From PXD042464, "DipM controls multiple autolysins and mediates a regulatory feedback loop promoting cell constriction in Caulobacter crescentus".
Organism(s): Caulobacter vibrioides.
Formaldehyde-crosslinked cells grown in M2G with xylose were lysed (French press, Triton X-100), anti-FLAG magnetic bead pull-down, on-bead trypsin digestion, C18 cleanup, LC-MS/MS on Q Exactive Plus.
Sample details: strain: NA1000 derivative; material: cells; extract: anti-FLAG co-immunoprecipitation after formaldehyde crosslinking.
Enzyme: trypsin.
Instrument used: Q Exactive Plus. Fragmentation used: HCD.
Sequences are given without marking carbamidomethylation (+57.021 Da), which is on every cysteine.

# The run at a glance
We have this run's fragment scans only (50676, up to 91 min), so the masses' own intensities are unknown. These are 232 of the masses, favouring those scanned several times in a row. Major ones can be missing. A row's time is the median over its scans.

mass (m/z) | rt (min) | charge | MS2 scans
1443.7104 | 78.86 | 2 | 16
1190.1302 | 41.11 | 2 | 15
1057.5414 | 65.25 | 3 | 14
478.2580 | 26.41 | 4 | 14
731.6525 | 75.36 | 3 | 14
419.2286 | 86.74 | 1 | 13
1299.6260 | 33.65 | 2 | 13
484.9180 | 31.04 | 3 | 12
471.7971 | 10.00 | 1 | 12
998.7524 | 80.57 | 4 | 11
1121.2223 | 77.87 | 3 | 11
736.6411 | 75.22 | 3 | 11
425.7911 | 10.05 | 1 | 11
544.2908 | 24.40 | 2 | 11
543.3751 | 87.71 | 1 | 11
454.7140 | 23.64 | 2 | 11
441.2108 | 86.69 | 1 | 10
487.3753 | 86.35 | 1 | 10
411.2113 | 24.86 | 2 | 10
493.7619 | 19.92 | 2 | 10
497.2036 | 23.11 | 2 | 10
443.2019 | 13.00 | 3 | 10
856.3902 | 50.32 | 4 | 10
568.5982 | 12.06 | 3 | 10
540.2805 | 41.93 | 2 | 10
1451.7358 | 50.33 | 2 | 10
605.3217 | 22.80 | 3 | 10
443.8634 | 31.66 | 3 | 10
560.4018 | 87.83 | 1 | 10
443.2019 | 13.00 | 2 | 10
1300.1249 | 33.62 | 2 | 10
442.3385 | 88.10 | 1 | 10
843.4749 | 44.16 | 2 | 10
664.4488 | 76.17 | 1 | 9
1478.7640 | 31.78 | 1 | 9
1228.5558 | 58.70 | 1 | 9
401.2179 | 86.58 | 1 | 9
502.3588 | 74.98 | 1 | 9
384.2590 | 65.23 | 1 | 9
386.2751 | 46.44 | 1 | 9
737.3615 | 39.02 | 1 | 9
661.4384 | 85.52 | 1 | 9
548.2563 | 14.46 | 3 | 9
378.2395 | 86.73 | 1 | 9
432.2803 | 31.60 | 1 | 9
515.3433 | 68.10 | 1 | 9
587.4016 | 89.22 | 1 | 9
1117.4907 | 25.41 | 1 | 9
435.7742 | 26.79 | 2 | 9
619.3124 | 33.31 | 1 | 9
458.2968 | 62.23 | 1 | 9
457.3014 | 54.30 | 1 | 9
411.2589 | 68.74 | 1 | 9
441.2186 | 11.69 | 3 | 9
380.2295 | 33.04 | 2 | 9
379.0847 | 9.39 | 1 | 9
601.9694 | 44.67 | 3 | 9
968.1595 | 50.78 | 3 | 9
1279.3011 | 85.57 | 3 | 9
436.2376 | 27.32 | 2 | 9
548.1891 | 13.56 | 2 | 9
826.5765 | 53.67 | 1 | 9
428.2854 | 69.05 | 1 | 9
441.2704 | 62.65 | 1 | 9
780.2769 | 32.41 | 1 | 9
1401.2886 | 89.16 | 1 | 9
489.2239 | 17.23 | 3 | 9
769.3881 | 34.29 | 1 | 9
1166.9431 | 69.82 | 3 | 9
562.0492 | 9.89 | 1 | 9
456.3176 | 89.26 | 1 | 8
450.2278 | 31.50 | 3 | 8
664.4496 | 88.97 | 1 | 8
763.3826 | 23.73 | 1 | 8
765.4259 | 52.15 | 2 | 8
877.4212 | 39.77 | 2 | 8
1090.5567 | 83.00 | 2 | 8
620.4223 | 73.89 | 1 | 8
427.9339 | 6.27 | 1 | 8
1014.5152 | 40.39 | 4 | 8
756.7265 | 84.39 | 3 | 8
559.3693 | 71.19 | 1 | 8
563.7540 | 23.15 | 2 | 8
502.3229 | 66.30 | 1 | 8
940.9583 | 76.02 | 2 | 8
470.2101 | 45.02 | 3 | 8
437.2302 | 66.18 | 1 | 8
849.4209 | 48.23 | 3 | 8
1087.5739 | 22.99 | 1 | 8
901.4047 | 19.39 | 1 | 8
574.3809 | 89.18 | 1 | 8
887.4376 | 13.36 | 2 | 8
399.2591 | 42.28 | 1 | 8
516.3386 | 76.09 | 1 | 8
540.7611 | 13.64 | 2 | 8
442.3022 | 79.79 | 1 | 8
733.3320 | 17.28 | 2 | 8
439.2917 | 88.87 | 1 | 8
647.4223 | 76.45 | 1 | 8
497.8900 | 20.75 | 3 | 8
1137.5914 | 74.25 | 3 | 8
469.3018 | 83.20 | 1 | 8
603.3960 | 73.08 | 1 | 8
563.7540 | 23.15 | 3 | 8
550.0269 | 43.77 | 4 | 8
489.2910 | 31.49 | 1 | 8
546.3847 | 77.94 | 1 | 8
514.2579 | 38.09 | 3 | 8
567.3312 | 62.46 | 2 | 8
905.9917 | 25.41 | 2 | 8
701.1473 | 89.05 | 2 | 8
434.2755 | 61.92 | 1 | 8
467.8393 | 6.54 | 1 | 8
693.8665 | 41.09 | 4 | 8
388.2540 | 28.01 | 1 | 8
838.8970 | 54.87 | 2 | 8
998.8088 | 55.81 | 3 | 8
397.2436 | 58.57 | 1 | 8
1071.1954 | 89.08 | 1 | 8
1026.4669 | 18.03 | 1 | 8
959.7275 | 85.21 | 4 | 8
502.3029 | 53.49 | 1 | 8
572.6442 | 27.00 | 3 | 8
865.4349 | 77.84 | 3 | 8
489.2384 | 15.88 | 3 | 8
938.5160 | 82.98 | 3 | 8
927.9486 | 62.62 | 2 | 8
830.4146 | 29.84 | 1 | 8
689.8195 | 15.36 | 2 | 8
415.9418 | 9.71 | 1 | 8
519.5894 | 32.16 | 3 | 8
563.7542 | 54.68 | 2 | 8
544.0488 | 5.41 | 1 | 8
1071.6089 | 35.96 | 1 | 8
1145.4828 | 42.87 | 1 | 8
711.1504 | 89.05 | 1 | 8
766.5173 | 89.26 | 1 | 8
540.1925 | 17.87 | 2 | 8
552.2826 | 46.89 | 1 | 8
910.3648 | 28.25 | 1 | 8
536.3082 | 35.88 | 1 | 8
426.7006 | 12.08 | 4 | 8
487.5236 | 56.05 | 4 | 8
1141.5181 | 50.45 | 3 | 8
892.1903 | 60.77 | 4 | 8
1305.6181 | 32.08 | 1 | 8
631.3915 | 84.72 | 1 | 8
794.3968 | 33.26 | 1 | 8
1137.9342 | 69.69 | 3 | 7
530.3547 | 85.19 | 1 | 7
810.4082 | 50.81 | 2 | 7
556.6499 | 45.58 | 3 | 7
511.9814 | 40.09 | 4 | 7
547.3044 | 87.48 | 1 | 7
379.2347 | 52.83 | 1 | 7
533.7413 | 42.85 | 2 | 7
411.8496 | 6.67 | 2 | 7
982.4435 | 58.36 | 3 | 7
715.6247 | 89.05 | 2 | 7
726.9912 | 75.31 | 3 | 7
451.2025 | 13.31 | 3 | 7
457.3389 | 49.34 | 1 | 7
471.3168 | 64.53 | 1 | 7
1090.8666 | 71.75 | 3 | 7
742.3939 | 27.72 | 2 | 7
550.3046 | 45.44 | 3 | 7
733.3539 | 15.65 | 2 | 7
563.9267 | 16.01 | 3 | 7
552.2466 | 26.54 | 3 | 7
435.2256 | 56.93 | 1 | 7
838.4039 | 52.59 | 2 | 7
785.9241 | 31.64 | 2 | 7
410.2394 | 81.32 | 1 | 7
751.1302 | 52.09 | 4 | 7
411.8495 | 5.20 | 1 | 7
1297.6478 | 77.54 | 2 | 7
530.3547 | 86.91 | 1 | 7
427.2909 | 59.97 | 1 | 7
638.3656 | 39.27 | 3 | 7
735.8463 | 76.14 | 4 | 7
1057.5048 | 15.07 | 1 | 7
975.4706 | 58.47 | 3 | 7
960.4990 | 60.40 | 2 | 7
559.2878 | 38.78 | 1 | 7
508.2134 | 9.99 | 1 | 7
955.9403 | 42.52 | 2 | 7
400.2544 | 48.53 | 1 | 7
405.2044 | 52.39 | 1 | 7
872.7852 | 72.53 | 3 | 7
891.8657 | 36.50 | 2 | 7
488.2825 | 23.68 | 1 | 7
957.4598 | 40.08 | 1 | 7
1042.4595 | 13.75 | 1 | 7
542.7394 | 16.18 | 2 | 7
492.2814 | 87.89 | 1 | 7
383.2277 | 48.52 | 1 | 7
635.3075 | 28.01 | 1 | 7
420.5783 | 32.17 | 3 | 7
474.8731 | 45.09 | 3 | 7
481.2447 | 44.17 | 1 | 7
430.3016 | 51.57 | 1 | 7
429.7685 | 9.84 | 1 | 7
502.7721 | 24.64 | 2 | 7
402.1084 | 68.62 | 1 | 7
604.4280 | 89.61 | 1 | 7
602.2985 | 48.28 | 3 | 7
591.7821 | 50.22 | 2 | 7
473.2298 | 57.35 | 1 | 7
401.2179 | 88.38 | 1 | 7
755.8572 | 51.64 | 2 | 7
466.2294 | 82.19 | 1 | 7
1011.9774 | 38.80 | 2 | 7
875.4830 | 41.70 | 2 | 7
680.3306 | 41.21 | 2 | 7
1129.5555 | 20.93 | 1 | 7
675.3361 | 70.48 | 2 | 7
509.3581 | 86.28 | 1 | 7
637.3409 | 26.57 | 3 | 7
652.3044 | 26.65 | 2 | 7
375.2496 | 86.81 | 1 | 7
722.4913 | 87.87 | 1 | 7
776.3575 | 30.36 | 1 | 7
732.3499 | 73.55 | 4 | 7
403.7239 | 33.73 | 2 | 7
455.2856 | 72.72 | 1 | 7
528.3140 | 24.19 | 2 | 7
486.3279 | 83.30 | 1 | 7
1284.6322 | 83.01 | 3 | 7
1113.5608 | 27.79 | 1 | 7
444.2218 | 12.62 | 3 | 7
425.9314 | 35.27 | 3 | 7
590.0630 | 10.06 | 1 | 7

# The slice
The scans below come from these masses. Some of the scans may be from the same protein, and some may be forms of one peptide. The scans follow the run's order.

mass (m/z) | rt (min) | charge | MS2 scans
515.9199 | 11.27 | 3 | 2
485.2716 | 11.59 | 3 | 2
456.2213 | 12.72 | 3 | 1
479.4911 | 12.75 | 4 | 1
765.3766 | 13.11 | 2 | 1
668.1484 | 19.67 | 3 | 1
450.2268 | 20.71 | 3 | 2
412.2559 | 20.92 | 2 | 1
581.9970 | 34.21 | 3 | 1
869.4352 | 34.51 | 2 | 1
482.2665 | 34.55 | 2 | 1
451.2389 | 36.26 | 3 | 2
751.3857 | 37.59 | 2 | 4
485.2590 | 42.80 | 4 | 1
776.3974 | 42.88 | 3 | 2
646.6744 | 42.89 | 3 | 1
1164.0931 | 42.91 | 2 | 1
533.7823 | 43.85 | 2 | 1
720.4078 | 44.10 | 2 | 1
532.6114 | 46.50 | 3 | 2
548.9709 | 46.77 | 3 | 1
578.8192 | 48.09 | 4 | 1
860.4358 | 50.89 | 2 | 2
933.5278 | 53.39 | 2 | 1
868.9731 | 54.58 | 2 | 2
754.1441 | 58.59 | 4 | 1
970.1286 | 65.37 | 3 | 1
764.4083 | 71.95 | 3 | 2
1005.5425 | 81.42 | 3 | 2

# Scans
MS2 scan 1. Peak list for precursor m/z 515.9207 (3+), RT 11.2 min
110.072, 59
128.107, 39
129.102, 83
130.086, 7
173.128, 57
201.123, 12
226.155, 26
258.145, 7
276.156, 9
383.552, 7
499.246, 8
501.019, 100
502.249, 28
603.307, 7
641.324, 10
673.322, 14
Fragment matches:
y2+ +EK	276.156
y4+ +PE	502.249
y5+ +T	603.307
y12++	673.322
b2+ +VT	201.123
y1-H2O+	129.102
y1-NH3+	130.086
y2-H2O+	258.145
y12-CH4SO++	641.324
a2+	173.128
Possible sequences:
1. VTPKGESPM[Oxidation]TPEEK [90%]

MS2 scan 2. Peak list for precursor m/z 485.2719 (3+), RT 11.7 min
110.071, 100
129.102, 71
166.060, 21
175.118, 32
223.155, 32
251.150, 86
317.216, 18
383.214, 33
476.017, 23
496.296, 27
Fragment matches:
y1+ +R	175.118
y3+ +HA	383.214
y4+ +I	496.296
b2+ +LH	251.150
a2+	223.155
immonium H	110.071
Possible sequences:
1. LHHLVDDKIHAR [90%]

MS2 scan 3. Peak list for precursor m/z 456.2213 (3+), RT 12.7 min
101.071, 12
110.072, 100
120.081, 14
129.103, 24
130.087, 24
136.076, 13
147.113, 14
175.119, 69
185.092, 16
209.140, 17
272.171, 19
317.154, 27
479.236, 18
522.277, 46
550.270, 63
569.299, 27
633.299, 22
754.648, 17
Fragment matches:
y1+ +R	175.119
y5+	633.299
y5++	317.154
b6+	479.236
b7+ +A	550.270
y5-CH4SO+	569.299
a2+	209.140
a7+	522.277
internal PS	185.092
immonium H	110.072
Possible sequences:
1. HVGAGGAPSPM[Oxidation]VDR [90%]

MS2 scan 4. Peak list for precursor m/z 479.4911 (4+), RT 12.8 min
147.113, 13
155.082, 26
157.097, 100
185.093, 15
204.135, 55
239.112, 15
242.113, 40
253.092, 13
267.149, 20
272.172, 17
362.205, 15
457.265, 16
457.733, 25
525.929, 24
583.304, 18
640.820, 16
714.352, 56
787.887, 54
Fragment matches:
y1+ +K	147.113
y2+ +G	204.135
y4+ +AS	362.205
y9++	457.265
y11++ +HD	583.304
y12++ +D	640.820
y13++ +F	714.352
y14++ +F	787.887
y17++++ +PGV	457.733
b2+ +SP	185.093
b3+ +G	242.113
a2+	157.097
internal PG	155.082
internal TH	239.112
internal DH	253.092
Possible sequences:
1. SPGVFFDHDKGKTHASGK [99%]

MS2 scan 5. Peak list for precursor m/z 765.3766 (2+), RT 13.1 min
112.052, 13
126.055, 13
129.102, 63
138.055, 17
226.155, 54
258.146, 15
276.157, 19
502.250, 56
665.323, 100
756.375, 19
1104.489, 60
Against scan 1, this peptide measures about 16.00 Da lighter. Shared peaks include scan 1's y2+ and y4+. Moved by the same mass, divided by the ion's charge: scan 1's y12++ to 665.323.
Fragment matches:
y2+ +EK	276.157
y4+ +PE	502.250
y10+	1104.489
y12++ +PK	665.323
y1-H2O+	129.102
y2-H2O+	258.146
p-H2O++	756.375
internal PK	226.155
Possible sequences:
1. VTPKGESPMTPEEK [90%]

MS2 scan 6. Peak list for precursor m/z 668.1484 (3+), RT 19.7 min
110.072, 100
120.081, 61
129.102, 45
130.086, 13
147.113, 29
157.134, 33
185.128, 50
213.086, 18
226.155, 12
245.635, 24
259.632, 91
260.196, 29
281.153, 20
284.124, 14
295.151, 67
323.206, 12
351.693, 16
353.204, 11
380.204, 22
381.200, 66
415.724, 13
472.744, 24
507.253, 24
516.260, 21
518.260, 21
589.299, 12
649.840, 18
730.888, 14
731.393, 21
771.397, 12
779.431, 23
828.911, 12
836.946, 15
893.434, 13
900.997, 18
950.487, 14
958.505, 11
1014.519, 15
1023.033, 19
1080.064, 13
Fragment matches: none
Possible sequences: unidentified

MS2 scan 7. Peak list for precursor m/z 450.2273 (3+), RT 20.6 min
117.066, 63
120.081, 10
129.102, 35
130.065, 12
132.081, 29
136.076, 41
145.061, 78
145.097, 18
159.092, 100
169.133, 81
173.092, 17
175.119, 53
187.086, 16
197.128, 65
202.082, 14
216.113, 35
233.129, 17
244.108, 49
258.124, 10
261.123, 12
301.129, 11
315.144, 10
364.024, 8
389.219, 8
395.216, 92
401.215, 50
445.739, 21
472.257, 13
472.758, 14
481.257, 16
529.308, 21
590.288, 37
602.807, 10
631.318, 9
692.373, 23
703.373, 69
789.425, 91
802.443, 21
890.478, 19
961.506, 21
Fragment matches:
y1+ +R	175.119
y3+ +PE	401.215
y4+ +K	529.308
y5+ +Y	692.373
y6+ +P	789.425
y6++	395.216
y7+ +T	890.478
y7++	445.739
y8+ +A	961.506
y8++	481.257
y10++ +GW	602.807
y11++ +G	631.318
b2+ +SG	145.061
b3+ +G	202.082
y8-H2O++	472.257
a2+	117.066
internal AT-CO	145.097
internal AT	173.092
internal GW-CO	216.113
internal PY-CO	233.129
internal GW	244.108
internal WA	258.124
internal PY	261.123
internal GGW	301.129
internal GWA	315.144
internal PYK	389.219
immonium Y	136.076
immonium W	159.092
y8-H2O++ 13C	472.758
Possible sequences:
1. SGGWATPYKPER [99%]

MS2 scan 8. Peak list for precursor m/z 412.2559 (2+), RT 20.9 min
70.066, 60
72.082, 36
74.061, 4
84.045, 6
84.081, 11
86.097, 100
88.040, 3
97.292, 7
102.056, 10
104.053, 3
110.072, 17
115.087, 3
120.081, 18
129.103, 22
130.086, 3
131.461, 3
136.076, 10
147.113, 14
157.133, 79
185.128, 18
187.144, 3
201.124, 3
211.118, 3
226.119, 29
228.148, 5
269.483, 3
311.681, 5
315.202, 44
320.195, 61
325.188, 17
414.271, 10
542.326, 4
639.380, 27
Fragment matches:
y1+ +K	147.113
y3+ +PA	315.202
y4+ +V	414.271
y5+ +Q	542.326
y6+ +P	639.380
y6++	320.195
b2+ +AL	185.128
y1-H2O+	129.103
y1-NH3+	130.086
y2-NH3+	201.124
y6-NH3++	311.681
a2+	157.133
internal PQ	226.119
internal PQV	325.188
immonium P	70.066
immonium V	72.082
immonium Q-NH3	84.045
immonium K-NH3	84.081
immonium L/I	86.097
Possible sequences:
1. ALPQVPAK [99%]

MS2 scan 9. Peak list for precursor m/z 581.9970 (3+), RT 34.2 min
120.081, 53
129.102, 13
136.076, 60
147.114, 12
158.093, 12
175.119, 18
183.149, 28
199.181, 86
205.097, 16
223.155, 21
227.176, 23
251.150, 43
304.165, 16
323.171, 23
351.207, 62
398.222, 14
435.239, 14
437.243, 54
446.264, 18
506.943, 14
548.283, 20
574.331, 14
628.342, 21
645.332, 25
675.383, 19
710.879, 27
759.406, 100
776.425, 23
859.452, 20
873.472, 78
Fragment matches:
y1+ +R	175.119
y5+	574.331
y6+ +T	675.383
y7+ +T	776.425
y8+ +P	873.472
y8++	437.243
y13++	710.879
y14++ +P	759.406
b2+ +LL	227.176
y1-NH3+	158.093
a2+	199.181
internal PIAHE	548.283
internal PPIAHE	645.332
Possible sequences:
1. LLPPIAHEPTTQTGLR [99%]

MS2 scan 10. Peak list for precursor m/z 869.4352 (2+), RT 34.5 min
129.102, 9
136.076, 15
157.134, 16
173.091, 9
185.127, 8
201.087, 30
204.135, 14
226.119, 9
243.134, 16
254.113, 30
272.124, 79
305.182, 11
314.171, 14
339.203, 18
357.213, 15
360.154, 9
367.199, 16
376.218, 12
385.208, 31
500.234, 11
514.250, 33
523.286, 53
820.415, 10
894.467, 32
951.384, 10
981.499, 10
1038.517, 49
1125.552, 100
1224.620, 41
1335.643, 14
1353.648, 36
Fragment matches:
y2+ +GK	204.135
y3+ +T	305.182
y4+ +A	376.218
y5+ +F	523.286
y10+	894.467
y11+ +S	981.499
y12+ +G	1038.517
y13+ +S	1125.552
y14+ +V	1224.620
b2+ +EA	201.087
b3+ +A	272.124
b4+ +I	385.208
b5+ +E	514.250
y1-H2O+	129.102
y9-NH3+	820.415
y15-H2O+	1335.643
b3-H2O+	254.113
b4-H2O+	367.199
a2+	173.091
a4+	357.213
internal AI-CO	157.134
internal AI	185.127
internal IE	243.134
internal AIE	314.171
Possible sequences:
1. EAAIEVSGSGSGAVFATGK [99%]

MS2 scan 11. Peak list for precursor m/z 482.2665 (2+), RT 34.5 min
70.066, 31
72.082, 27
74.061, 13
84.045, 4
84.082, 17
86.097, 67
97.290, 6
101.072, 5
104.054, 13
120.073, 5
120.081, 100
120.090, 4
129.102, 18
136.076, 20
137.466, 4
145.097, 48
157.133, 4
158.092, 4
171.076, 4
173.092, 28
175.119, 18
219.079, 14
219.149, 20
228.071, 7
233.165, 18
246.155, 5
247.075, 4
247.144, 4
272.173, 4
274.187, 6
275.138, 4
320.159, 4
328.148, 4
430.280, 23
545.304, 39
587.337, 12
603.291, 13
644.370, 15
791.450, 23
Fragment matches:
y1+ +R	175.119
y2+ +A	246.155
y4+ +LA	430.280
y5+ +D	545.304
y6+ +V	644.370
y7+ +F	791.450
b2+ +TA	173.092
b3+ +F	320.159
y1-NH3+	158.092
a1+	74.061
a2+	145.097
internal FV-CO	219.149
internal FV	247.144
immonium V	72.082
immonium L/I	86.097
immonium F	120.081
Possible sequences:
1. TAFVDLAAR [99%]

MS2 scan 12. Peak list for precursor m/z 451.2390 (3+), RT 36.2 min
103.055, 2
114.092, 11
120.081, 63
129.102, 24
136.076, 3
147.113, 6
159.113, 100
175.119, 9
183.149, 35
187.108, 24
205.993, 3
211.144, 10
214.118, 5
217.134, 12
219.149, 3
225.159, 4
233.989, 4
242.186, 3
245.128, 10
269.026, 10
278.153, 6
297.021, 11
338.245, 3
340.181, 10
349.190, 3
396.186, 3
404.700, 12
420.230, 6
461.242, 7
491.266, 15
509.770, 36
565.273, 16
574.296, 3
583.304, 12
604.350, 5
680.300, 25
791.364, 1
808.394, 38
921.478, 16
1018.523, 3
Fragment matches:
y1+ +R	175.119
y4+ +FNE	565.273
y5+ +D	680.300
y6+ +K	808.394
y6++	404.700
y7+ +I	921.478
y7++	461.242
y8+ +P	1018.523
y8++	509.770
y8+++	340.181
y9++ +F	583.304
b2+ +SV	187.108
y6-NH3+	791.364
y6-NH3++	396.186
y9-H2O++	574.296
a2+	159.113
internal PI-CO	183.149
internal PI	211.144
internal FP-CO	217.134
internal IK	242.186
internal FP	245.128
immonium F	120.081
Possible sequences:
1. SVFPIKDFNER [99%]

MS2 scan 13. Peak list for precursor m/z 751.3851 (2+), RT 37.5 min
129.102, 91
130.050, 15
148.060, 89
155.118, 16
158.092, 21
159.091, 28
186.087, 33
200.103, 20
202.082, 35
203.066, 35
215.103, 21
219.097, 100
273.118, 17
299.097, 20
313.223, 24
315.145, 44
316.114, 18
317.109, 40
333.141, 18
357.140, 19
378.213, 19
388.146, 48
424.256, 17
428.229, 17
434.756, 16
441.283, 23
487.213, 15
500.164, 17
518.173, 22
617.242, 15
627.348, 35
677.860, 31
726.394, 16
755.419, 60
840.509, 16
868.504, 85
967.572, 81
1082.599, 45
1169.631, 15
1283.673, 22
Fragment matches: none
Possible sequences: unassigned

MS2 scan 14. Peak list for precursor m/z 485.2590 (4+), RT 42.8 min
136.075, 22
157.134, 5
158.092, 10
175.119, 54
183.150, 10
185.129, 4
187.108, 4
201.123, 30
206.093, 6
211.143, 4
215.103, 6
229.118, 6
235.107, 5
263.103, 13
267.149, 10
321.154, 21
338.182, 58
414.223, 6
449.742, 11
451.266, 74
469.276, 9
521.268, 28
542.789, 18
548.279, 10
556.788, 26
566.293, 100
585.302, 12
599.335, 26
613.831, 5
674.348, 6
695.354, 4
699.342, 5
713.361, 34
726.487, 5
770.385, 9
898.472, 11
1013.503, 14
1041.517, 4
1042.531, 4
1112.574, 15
Fragment matches:
y1+ +R	175.119
y2+ +Y	338.182
y3+ +I	451.266
y4+ +D	566.293
y5+ +F	713.361
b2+ +VD	215.103
b9++	521.268
b10+ +A	1112.574
b10++	556.788
y1-NH3+	158.092
y2-NH3+	321.154
y4-H2O+	548.279
y5-H2O+	695.354
a2+	187.108
internal AI-CO	157.134
internal AI	185.129
internal DI-CO	201.123
internal DI	229.118
internal FD-CO	235.107
internal FD	263.103
immonium Y	136.075
Possible sequences:
1. VDKNAIREDALFDIYR [99%]

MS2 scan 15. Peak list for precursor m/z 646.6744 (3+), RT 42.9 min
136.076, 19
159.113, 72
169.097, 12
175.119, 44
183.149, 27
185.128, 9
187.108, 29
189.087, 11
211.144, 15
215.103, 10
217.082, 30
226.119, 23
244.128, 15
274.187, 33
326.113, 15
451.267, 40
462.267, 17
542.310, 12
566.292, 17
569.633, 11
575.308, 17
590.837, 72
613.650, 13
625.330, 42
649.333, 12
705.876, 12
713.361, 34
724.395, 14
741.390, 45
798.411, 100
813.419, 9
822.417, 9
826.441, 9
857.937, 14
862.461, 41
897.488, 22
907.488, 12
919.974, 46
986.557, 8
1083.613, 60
The same neutral mass as scan 14, at another charge and at about the same time. The peaks in common include that scan's b2+, y1+, y3+, y4+ and y5+.
Fragment matches:
y1+ +R	175.119
y3+ +IY	451.267
y4+ +D	566.292
y5+ +F	713.361
y6+ +L	826.441
y7+ +A	897.488
y10++ +RED	649.333
y11++ +I	705.876
y12++ +A	741.390
y13++ +N	798.411
y14++ +K	862.461
y14+++	575.308
y15++ +D	919.974
y15+++	613.650
b2+ +VD	215.103
a2+	187.108
internal AI	185.128
internal DK	244.128
immonium Y	136.076
Possible sequences:
1. VDKNAIREDALFDIYR [99%]

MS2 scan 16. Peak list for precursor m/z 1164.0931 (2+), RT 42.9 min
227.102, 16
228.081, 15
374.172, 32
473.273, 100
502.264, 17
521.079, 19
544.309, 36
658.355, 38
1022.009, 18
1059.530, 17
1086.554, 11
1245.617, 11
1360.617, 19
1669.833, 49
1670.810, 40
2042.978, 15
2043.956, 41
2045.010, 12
Fragment matches:
y5+	473.273
y6+ +A	544.309
y11+	1059.530
y13+ +AD	1245.617
y14+ +D	1360.617
y17+ +PLV	1669.833
y20+ +PEF	2042.978
y20++	1022.009
b6+	658.355
internal PE	227.102
internal PEF	374.172
internal KPEF	502.264
Possible sequences:
1. GVKPEFPLVDADTGEEVAPAGTK [90%]

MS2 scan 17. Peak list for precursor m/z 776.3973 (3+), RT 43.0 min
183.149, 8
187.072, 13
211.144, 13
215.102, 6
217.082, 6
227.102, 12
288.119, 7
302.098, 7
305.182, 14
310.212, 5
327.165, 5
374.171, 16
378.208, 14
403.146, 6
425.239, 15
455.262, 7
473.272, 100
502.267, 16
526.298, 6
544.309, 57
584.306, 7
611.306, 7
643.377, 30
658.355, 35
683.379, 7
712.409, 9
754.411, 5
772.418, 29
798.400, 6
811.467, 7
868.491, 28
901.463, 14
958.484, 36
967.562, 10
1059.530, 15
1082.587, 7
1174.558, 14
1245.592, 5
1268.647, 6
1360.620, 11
Same neutral mass as scan 16, in a different charge state and at about the same time. The peaks in common include scan 16's b6+, y5+, y6+, y11+, y13+ and y14+.
Fragment matches:
y3+ +GTK	305.182
y5+ +PA	473.272
y6+ +A	544.309
y7+ +V	643.377
y8+ +E	772.418
y9+ +E	901.463
y10+ +G	958.484
y11+ +T	1059.530
y12+ +D	1174.558
y13+ +A	1245.592
y14+ +D	1360.620
b6+	658.355
b7++ +P	378.208
b8+ +L	868.491
b9+ +V	967.562
b10+ +D	1082.587
b12+ +AD	1268.647
y5-H2O+	455.262
y6-H2O+	526.298
y8-H2O+	754.411
internal PL-CO	183.149
internal DA	187.072
internal PL	211.144
internal VD	215.102
internal DT	217.082
internal PE	227.102
internal ADT	288.119
internal DAD	302.098
internal PLV	310.212
internal PAGT	327.165
internal PEF	374.171
internal DADT	403.146
internal PLVD	425.239
internal KPEF	502.267
internal PEFPL	584.306
internal PLVDAD	611.306
internal PEFPLV	683.379
Possible sequences:
1. GVKPEFPLVDADTGEEVAPAGTK [99%]

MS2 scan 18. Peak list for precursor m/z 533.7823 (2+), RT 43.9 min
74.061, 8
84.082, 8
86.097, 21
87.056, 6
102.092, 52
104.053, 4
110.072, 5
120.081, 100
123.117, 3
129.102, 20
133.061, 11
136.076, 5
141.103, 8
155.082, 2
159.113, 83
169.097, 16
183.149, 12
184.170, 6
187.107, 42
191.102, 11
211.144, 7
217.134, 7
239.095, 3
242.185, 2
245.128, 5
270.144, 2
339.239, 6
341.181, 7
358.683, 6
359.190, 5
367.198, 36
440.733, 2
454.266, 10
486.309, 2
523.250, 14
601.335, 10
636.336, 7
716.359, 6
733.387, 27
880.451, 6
Compared with scan 12, this peptide measures about 285.15 Da lighter. Recurring here: scan 12's b2+. Shifted by that mass, divided by the ion's charge: that scan's y6+ to 523.250 (y4+ here), y7+ to 636.336 (y5+ here), y8+ to 733.387 (y6+ here), y8++ to 367.198 (y6++ here), y9++ to 440.733 (y7++ here).
Fragment matches:
y1+ +N	133.061
y4+ +KDF	523.250
y5+ +I	636.336
y6+ +P	733.387
y6++	367.198
y7+ +F	880.451
y7++	440.733
b2+ +SV	187.107
y6-NH3+	716.359
y6-NH3++	358.683
b2-H2O+	169.097
a2+	159.113
internal PI-CO	183.149
internal PI	211.144
internal FP-CO	217.134
internal IK	242.185
internal FP	245.128
internal PIK	339.239
internal PIKD	454.266
internal FPIK	486.309
internal PIKDF	601.335
immonium K-NH3	84.082
immonium L/I	86.097
immonium N	87.056
immonium F	120.081
Possible sequences:
1. SVFPIKDFN [99%]

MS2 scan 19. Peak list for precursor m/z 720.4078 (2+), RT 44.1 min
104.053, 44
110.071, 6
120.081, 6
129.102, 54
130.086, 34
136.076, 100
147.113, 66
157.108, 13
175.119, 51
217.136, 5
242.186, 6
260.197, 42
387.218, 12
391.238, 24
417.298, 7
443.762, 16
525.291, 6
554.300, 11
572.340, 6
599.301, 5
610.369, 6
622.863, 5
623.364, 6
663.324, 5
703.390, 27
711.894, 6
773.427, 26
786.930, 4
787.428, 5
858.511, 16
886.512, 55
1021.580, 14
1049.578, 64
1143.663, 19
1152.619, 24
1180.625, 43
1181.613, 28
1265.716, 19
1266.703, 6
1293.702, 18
Fragment matches:
y1+ +K	147.113
y2+ +L	260.197
y3+ +M	391.238
y4+ +Y	554.300
b6+	610.369
b7+ +Y	773.427
b7++	387.218
b8+ +I	886.512
b8++	443.762
b9+ +Y	1049.578
b9++	525.291
b10+ +M	1180.625
b11+ +L	1293.702
y1-H2O+	129.102
y1-NH3+	130.086
y2-H2O+	242.186
a9+	1021.580
a10+	1152.619
a11+	1265.716
p-NH3++	711.894
immonium M	104.053
immonium Y	136.076
Possible sequences:
1. RPVTVGYIYMLK [99%]

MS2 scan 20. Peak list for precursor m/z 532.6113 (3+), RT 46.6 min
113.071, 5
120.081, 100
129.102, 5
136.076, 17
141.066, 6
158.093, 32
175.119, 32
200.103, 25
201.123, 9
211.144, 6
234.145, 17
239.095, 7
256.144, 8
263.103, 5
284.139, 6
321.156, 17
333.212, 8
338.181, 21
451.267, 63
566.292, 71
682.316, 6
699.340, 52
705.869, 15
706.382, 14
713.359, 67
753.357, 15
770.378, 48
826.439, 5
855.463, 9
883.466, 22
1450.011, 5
Against scan 15, this peptide measures about 342.19 Da lighter. Recurring here: that scan's y1+, y3+, y4+, y5+, y6+ and y11++.
Fragment matches:
y1+ +R	175.119
y2+ +Y	338.181
y3+ +I	451.267
y4+ +D	566.292
y5+ +F	713.359
y6+ +L	826.439
y11++	705.869
b6+	699.340
b7+ +A	770.378
b8+ +L	883.466
y2-NH3+	321.156
b6-NH3+	682.316
b7-NH3+	753.357
a2+	158.093
a8+	855.463
internal FD	263.103
immonium F	120.081
immonium Y	136.076
Possible sequences:
1. NAIREDALFDIYR [99%]

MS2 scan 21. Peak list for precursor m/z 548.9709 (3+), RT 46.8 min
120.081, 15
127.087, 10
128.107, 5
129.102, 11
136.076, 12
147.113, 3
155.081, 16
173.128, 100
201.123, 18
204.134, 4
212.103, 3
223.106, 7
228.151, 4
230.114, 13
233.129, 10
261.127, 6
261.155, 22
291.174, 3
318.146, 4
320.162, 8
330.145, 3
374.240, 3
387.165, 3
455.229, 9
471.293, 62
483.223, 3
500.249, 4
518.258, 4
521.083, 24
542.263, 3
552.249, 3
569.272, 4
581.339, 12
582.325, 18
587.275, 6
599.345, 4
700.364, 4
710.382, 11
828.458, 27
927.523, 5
Fragment matches:
y1+ +K	147.113
y2+ +G	204.134
y3+ +G	261.155
y4+ +L	374.240
y5+ +P	471.293
y8+ +TQQ	828.458
y9+ +V	927.523
b2+ +SI	201.123
b5+ +GPY	518.258
y1-H2O+	129.102
y6-NH3+	582.325
y7-NH3+	710.382
b5-H2O+	500.249
b7-H2O+	700.364
a2+	173.128
internal GP-CO	127.087
internal GP	155.081
internal TQ-H2O	212.103
internal TQ	230.114
internal GPY	318.146
immonium Y	136.076
Possible sequences:
1. SIGPYSLVTQQPLGGK [99%]

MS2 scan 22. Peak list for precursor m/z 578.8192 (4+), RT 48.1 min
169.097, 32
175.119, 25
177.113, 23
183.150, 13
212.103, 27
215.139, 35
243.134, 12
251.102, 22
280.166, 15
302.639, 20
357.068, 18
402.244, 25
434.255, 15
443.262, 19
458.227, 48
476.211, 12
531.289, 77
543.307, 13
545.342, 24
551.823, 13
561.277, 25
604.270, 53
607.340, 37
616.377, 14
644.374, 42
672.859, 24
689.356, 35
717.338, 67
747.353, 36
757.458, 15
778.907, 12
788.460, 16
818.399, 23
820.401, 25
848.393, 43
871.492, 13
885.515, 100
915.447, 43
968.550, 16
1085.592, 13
Fragment matches:
y1+ +R	175.119
y3+ +VQ	402.244
y4+ +E	531.289
y5+ +I	644.374
y6+ +L	757.458
y7+ +N	871.492
y8+ +P	968.550
b10+	1085.592
b10++	543.307
b11++ +Q	607.340
b12++ +M	672.859
Possible sequences:
1. KSFGRIPEAVQMPNLIEVQR [90%]
Another precursor seems to contribute: EIPAWWEAR, charge 2, m/z 579.29; its peaks: b2+ 243.134, y4+ 561.277, y5+ 747.353, y6+ 818.399, y7+ 915.447

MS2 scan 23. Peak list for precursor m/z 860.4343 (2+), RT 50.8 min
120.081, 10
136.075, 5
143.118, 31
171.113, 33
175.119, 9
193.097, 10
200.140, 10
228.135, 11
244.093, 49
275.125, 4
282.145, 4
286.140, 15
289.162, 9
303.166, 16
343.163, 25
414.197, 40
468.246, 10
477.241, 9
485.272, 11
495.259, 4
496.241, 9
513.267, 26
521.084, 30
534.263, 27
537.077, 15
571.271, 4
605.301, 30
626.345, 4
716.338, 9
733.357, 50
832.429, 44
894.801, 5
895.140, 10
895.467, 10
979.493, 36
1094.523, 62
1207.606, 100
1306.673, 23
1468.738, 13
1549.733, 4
Fragment matches:
y1+ +R	175.119
y3+ +GG	289.162
y5+ +ST	477.241
y6+ +G	534.263
y7+ +A	605.301
y8+ +Q	733.357
y9+ +V	832.429
y10+ +F	979.493
y11+ +D	1094.523
y12+ +L	1207.606
y13+ +V	1306.673
b2+ +AV	171.113
b3+ +D	286.140
b4+ +Q	414.197
b5+ +V	513.267
b6+ +L	626.345
y8-NH3+	716.338
b5-H2O+	495.259
b5-NH3+	496.241
a2+	143.118
a5+	485.272
internal QV-CO	200.140
internal QV	228.135
internal DQ	244.093
internal VDQ	343.163
immonium F	120.081
Possible sequences:
1. AVDQVLDFVQAGSTGGR [99%]

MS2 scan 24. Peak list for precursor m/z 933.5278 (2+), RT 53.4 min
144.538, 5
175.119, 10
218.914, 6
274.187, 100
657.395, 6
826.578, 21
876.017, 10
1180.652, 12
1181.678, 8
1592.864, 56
Fragment matches:
y1+ +R	175.119
y2+ +V	274.187
y12+	1180.652
y17++	876.017
b16+	1592.864
Possible sequences:
1. DTSLRLPPGVAGTIVDVR [60%]

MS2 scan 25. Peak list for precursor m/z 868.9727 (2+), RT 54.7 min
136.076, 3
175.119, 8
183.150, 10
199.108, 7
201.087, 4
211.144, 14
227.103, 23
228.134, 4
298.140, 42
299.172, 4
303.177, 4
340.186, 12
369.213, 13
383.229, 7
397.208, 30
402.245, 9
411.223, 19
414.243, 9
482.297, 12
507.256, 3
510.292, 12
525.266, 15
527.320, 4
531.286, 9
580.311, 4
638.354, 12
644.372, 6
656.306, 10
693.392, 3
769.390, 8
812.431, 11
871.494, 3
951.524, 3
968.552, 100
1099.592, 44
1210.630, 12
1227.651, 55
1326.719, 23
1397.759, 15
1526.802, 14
Against scan 22, this peptide measures about 575.32 Da lighter. Shared peaks include that scan's y1+, y3+, y4+, y5+, y7+ and y8+.
Fragment matches:
y1+ +R	175.119
y2+ +Q	303.177
y3+ +V	402.245
y4+ +E	531.286
y5+ +I	644.372
y7+ +NL	871.494
y8+ +P	968.552
y9+ +M	1099.592
y10+ +Q	1227.651
y11+ +V	1326.719
y12+ +A	1397.759
y13+ +E	1526.802
y14++ +P	812.431
b2+ +IP	211.144
b3+ +E	340.186
b4+ +A	411.223
b5+ +V	510.292
b6+ +Q	638.354
b7+ +M	769.390
y8-NH3+	951.524
y10-NH3+	1210.630
a2+	183.150
a4+	383.229
a5+	482.297
internal PE-CO	199.108
internal EA	201.087
internal PE	227.103
internal VQ	228.134
internal PEA	298.140
internal AVQ	299.172
internal PEAV	397.208
internal PEAVQ	525.266
internal PEAVQM	656.306
Possible sequences:
1. IPEAVQMPNLIEVQR [99%]

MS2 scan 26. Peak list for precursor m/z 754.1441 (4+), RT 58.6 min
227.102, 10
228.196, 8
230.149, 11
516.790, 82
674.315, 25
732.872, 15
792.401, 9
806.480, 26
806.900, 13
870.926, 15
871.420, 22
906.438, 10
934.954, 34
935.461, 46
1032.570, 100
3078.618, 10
Fragment matches:
y7+	806.480
y9+ +PE	1032.570
y9++	516.790
b2+ +TK	230.149
b13++	732.872
b15++ +FE	870.926
b16++ +A	906.438
b17++ +G	934.954
internal PE	227.102
internal PESFNV	674.315
b17++ 13C	935.461
Possible sequences:
1. TKVYESIVRGDDTFEAGIPESFNVLVK [90%]

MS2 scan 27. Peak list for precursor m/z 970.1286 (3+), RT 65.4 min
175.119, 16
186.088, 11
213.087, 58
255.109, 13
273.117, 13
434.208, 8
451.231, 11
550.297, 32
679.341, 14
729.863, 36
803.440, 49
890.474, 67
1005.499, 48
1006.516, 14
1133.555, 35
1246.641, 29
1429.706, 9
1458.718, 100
Fragment matches: none
Possible sequences: unidentified
A peptide near this m/z would explain some peaks: ANSASANDLYNNLTPDLQDSPGVVFER, charge 3, m/z 969.79; its peaks: y1+ 175.119, b2+ 186.088, b3+ 273.117, y3+ 451.231, y4+ 550.297, y7+ 803.440, y8+ 890.474, y9+ 1005.499, y10+ 1133.555, y11+ 1246.641, y13+ 1458.718

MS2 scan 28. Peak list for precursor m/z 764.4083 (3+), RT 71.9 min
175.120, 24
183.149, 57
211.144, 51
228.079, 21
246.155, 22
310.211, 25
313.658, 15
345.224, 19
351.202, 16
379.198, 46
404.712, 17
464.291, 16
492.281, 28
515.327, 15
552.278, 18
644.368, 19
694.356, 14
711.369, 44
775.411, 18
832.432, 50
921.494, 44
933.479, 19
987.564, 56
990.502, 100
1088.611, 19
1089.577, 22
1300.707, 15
Fragment matches:
y1+ +R	175.120
y2+ +A	246.155
y3+ +V	345.224
y5+ +AV	515.327
y6+ +E	644.368
y7+ +M	775.411
y8+ +G	832.432
y9+ +T	933.479
y10+ +G	990.502
b4+	379.198
b5+ +L	492.281
a4+	351.202
internal PL-CO	183.149
internal PL	211.144
internal VPL	310.211
Possible sequences:
1. [Gln->pyro-Glu]-QAVPLVQSDAPLVGTGMEAVVAR [99%]

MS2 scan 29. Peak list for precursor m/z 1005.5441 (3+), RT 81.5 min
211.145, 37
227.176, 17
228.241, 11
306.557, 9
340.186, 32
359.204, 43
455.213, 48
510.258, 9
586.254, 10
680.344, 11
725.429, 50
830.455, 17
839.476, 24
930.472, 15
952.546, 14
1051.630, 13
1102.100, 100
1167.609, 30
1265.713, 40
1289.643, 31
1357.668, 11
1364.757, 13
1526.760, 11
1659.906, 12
Fragment matches:
y3+ +PSR	359.204
y7+	725.429
y8+ +N	839.476
y9+ +L	952.546
y10+ +V	1051.630
y12+ +DV	1265.713
y16+	1659.906
y16++	830.455
y21++	1102.100
y22++ +M	1167.609
y24++ +ED	1289.643
b2+ +IL	227.176
internal LP	211.145
internal PIE	340.186
internal PIED	455.213
internal PIEDM	586.254
Possible sequences:
1. ILPIEDMPFLADGTHVDVVLNPLGVPSR [90%]

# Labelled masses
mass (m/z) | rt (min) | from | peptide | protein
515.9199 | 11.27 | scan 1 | VTPKGESPM[Oxidation]TPEEK | rpoB
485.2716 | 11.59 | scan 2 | LHHLVDDKIHAR | rpoB
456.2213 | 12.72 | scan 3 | HVGAGGAPSPM[Oxidation]VDR | Pectin lyase-related protein (A0A0H3CDA9)
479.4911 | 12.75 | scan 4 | SPGVFFDHDKGKTHASGK | rpoB
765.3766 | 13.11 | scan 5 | VTPKGESPMTPEEK | rpoB
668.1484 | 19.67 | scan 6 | unassigned | -
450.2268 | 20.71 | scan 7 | SGGWATPYKPER | rpoB
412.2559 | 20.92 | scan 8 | ALPQVPAK | ftsI
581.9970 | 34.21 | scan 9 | LLPPIAHEPTTQTGLR | Peptidyl-prolyl cis-trans isomerase (A0A0H3C6F6)
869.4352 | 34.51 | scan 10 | EAAIEVSGSGSGAVFATGK | Pectin lyase-related protein (A0A0H3CDA9)
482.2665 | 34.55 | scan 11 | TAFVDLAAR | fbp
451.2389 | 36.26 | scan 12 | SVFPIKDFNER | rpoB
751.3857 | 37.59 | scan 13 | unassigned | -
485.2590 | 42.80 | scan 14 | VDKNAIREDALFDIYR | rpoB
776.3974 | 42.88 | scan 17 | GVKPEFPLVDADTGEEVAPAGTK | rpoB
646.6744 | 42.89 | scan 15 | VDKNAIREDALFDIYR | rpoB
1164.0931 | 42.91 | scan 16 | GVKPEFPLVDADTGEEVAPAGTK | rpoB
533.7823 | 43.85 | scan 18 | SVFPIKDFN | rpoB
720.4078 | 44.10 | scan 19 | RPVTVGYIYMLK | rpoB
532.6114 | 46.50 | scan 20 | NAIREDALFDIYR | rpoB
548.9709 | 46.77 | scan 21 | SIGPYSLVTQQPLGGK | rpoB
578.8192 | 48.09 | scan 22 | KSFGRIPEAVQMPNLIEVQR | rpoB
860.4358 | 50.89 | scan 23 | AVDQVLDFVQAGSTGGR | hisS
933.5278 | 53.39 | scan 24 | DTSLRLPPGVAGTIVDVR (uncertain) | rpoB, if the peptide is right
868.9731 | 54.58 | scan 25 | IPEAVQMPNLIEVQR | rpoB
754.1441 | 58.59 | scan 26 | TKVYESIVRGDDTFEAGIPESFNVLVK | rpoB
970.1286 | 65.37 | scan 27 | unassigned | -
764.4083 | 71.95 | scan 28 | [Gln->pyro-Glu]-QAVPLVQSDAPLVGTGMEAVVAR | rpoB
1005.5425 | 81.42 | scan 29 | ILPIEDMPFLADGTHVDVVLNPLGVPSR | rpoB

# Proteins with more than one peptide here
- Scans 1, 2, 4, 5, 7, 12, 14, 15, 16, 17, 18, 19, 20, 21, 22, 25, 26, 28 and 29: 16 peptides of DNA-directed RNA polymerase subunit beta (rpoB, B8GZW7). These scans cover residues 13-32, 59-69, 158-175, 240-251, 254-276, 361-376, 695-717, 893-906, 1097-1124, 1237-1276 and 1316-1342 of its 1356 residues. Scan 24 may belong here too.
- Scans 3 and 10: 2 peptides of Pectin lyase-related protein (CCNA_03521, A0A0H3CDA9). These scans cover residues 69-82 and 226-244 of its 278 residues.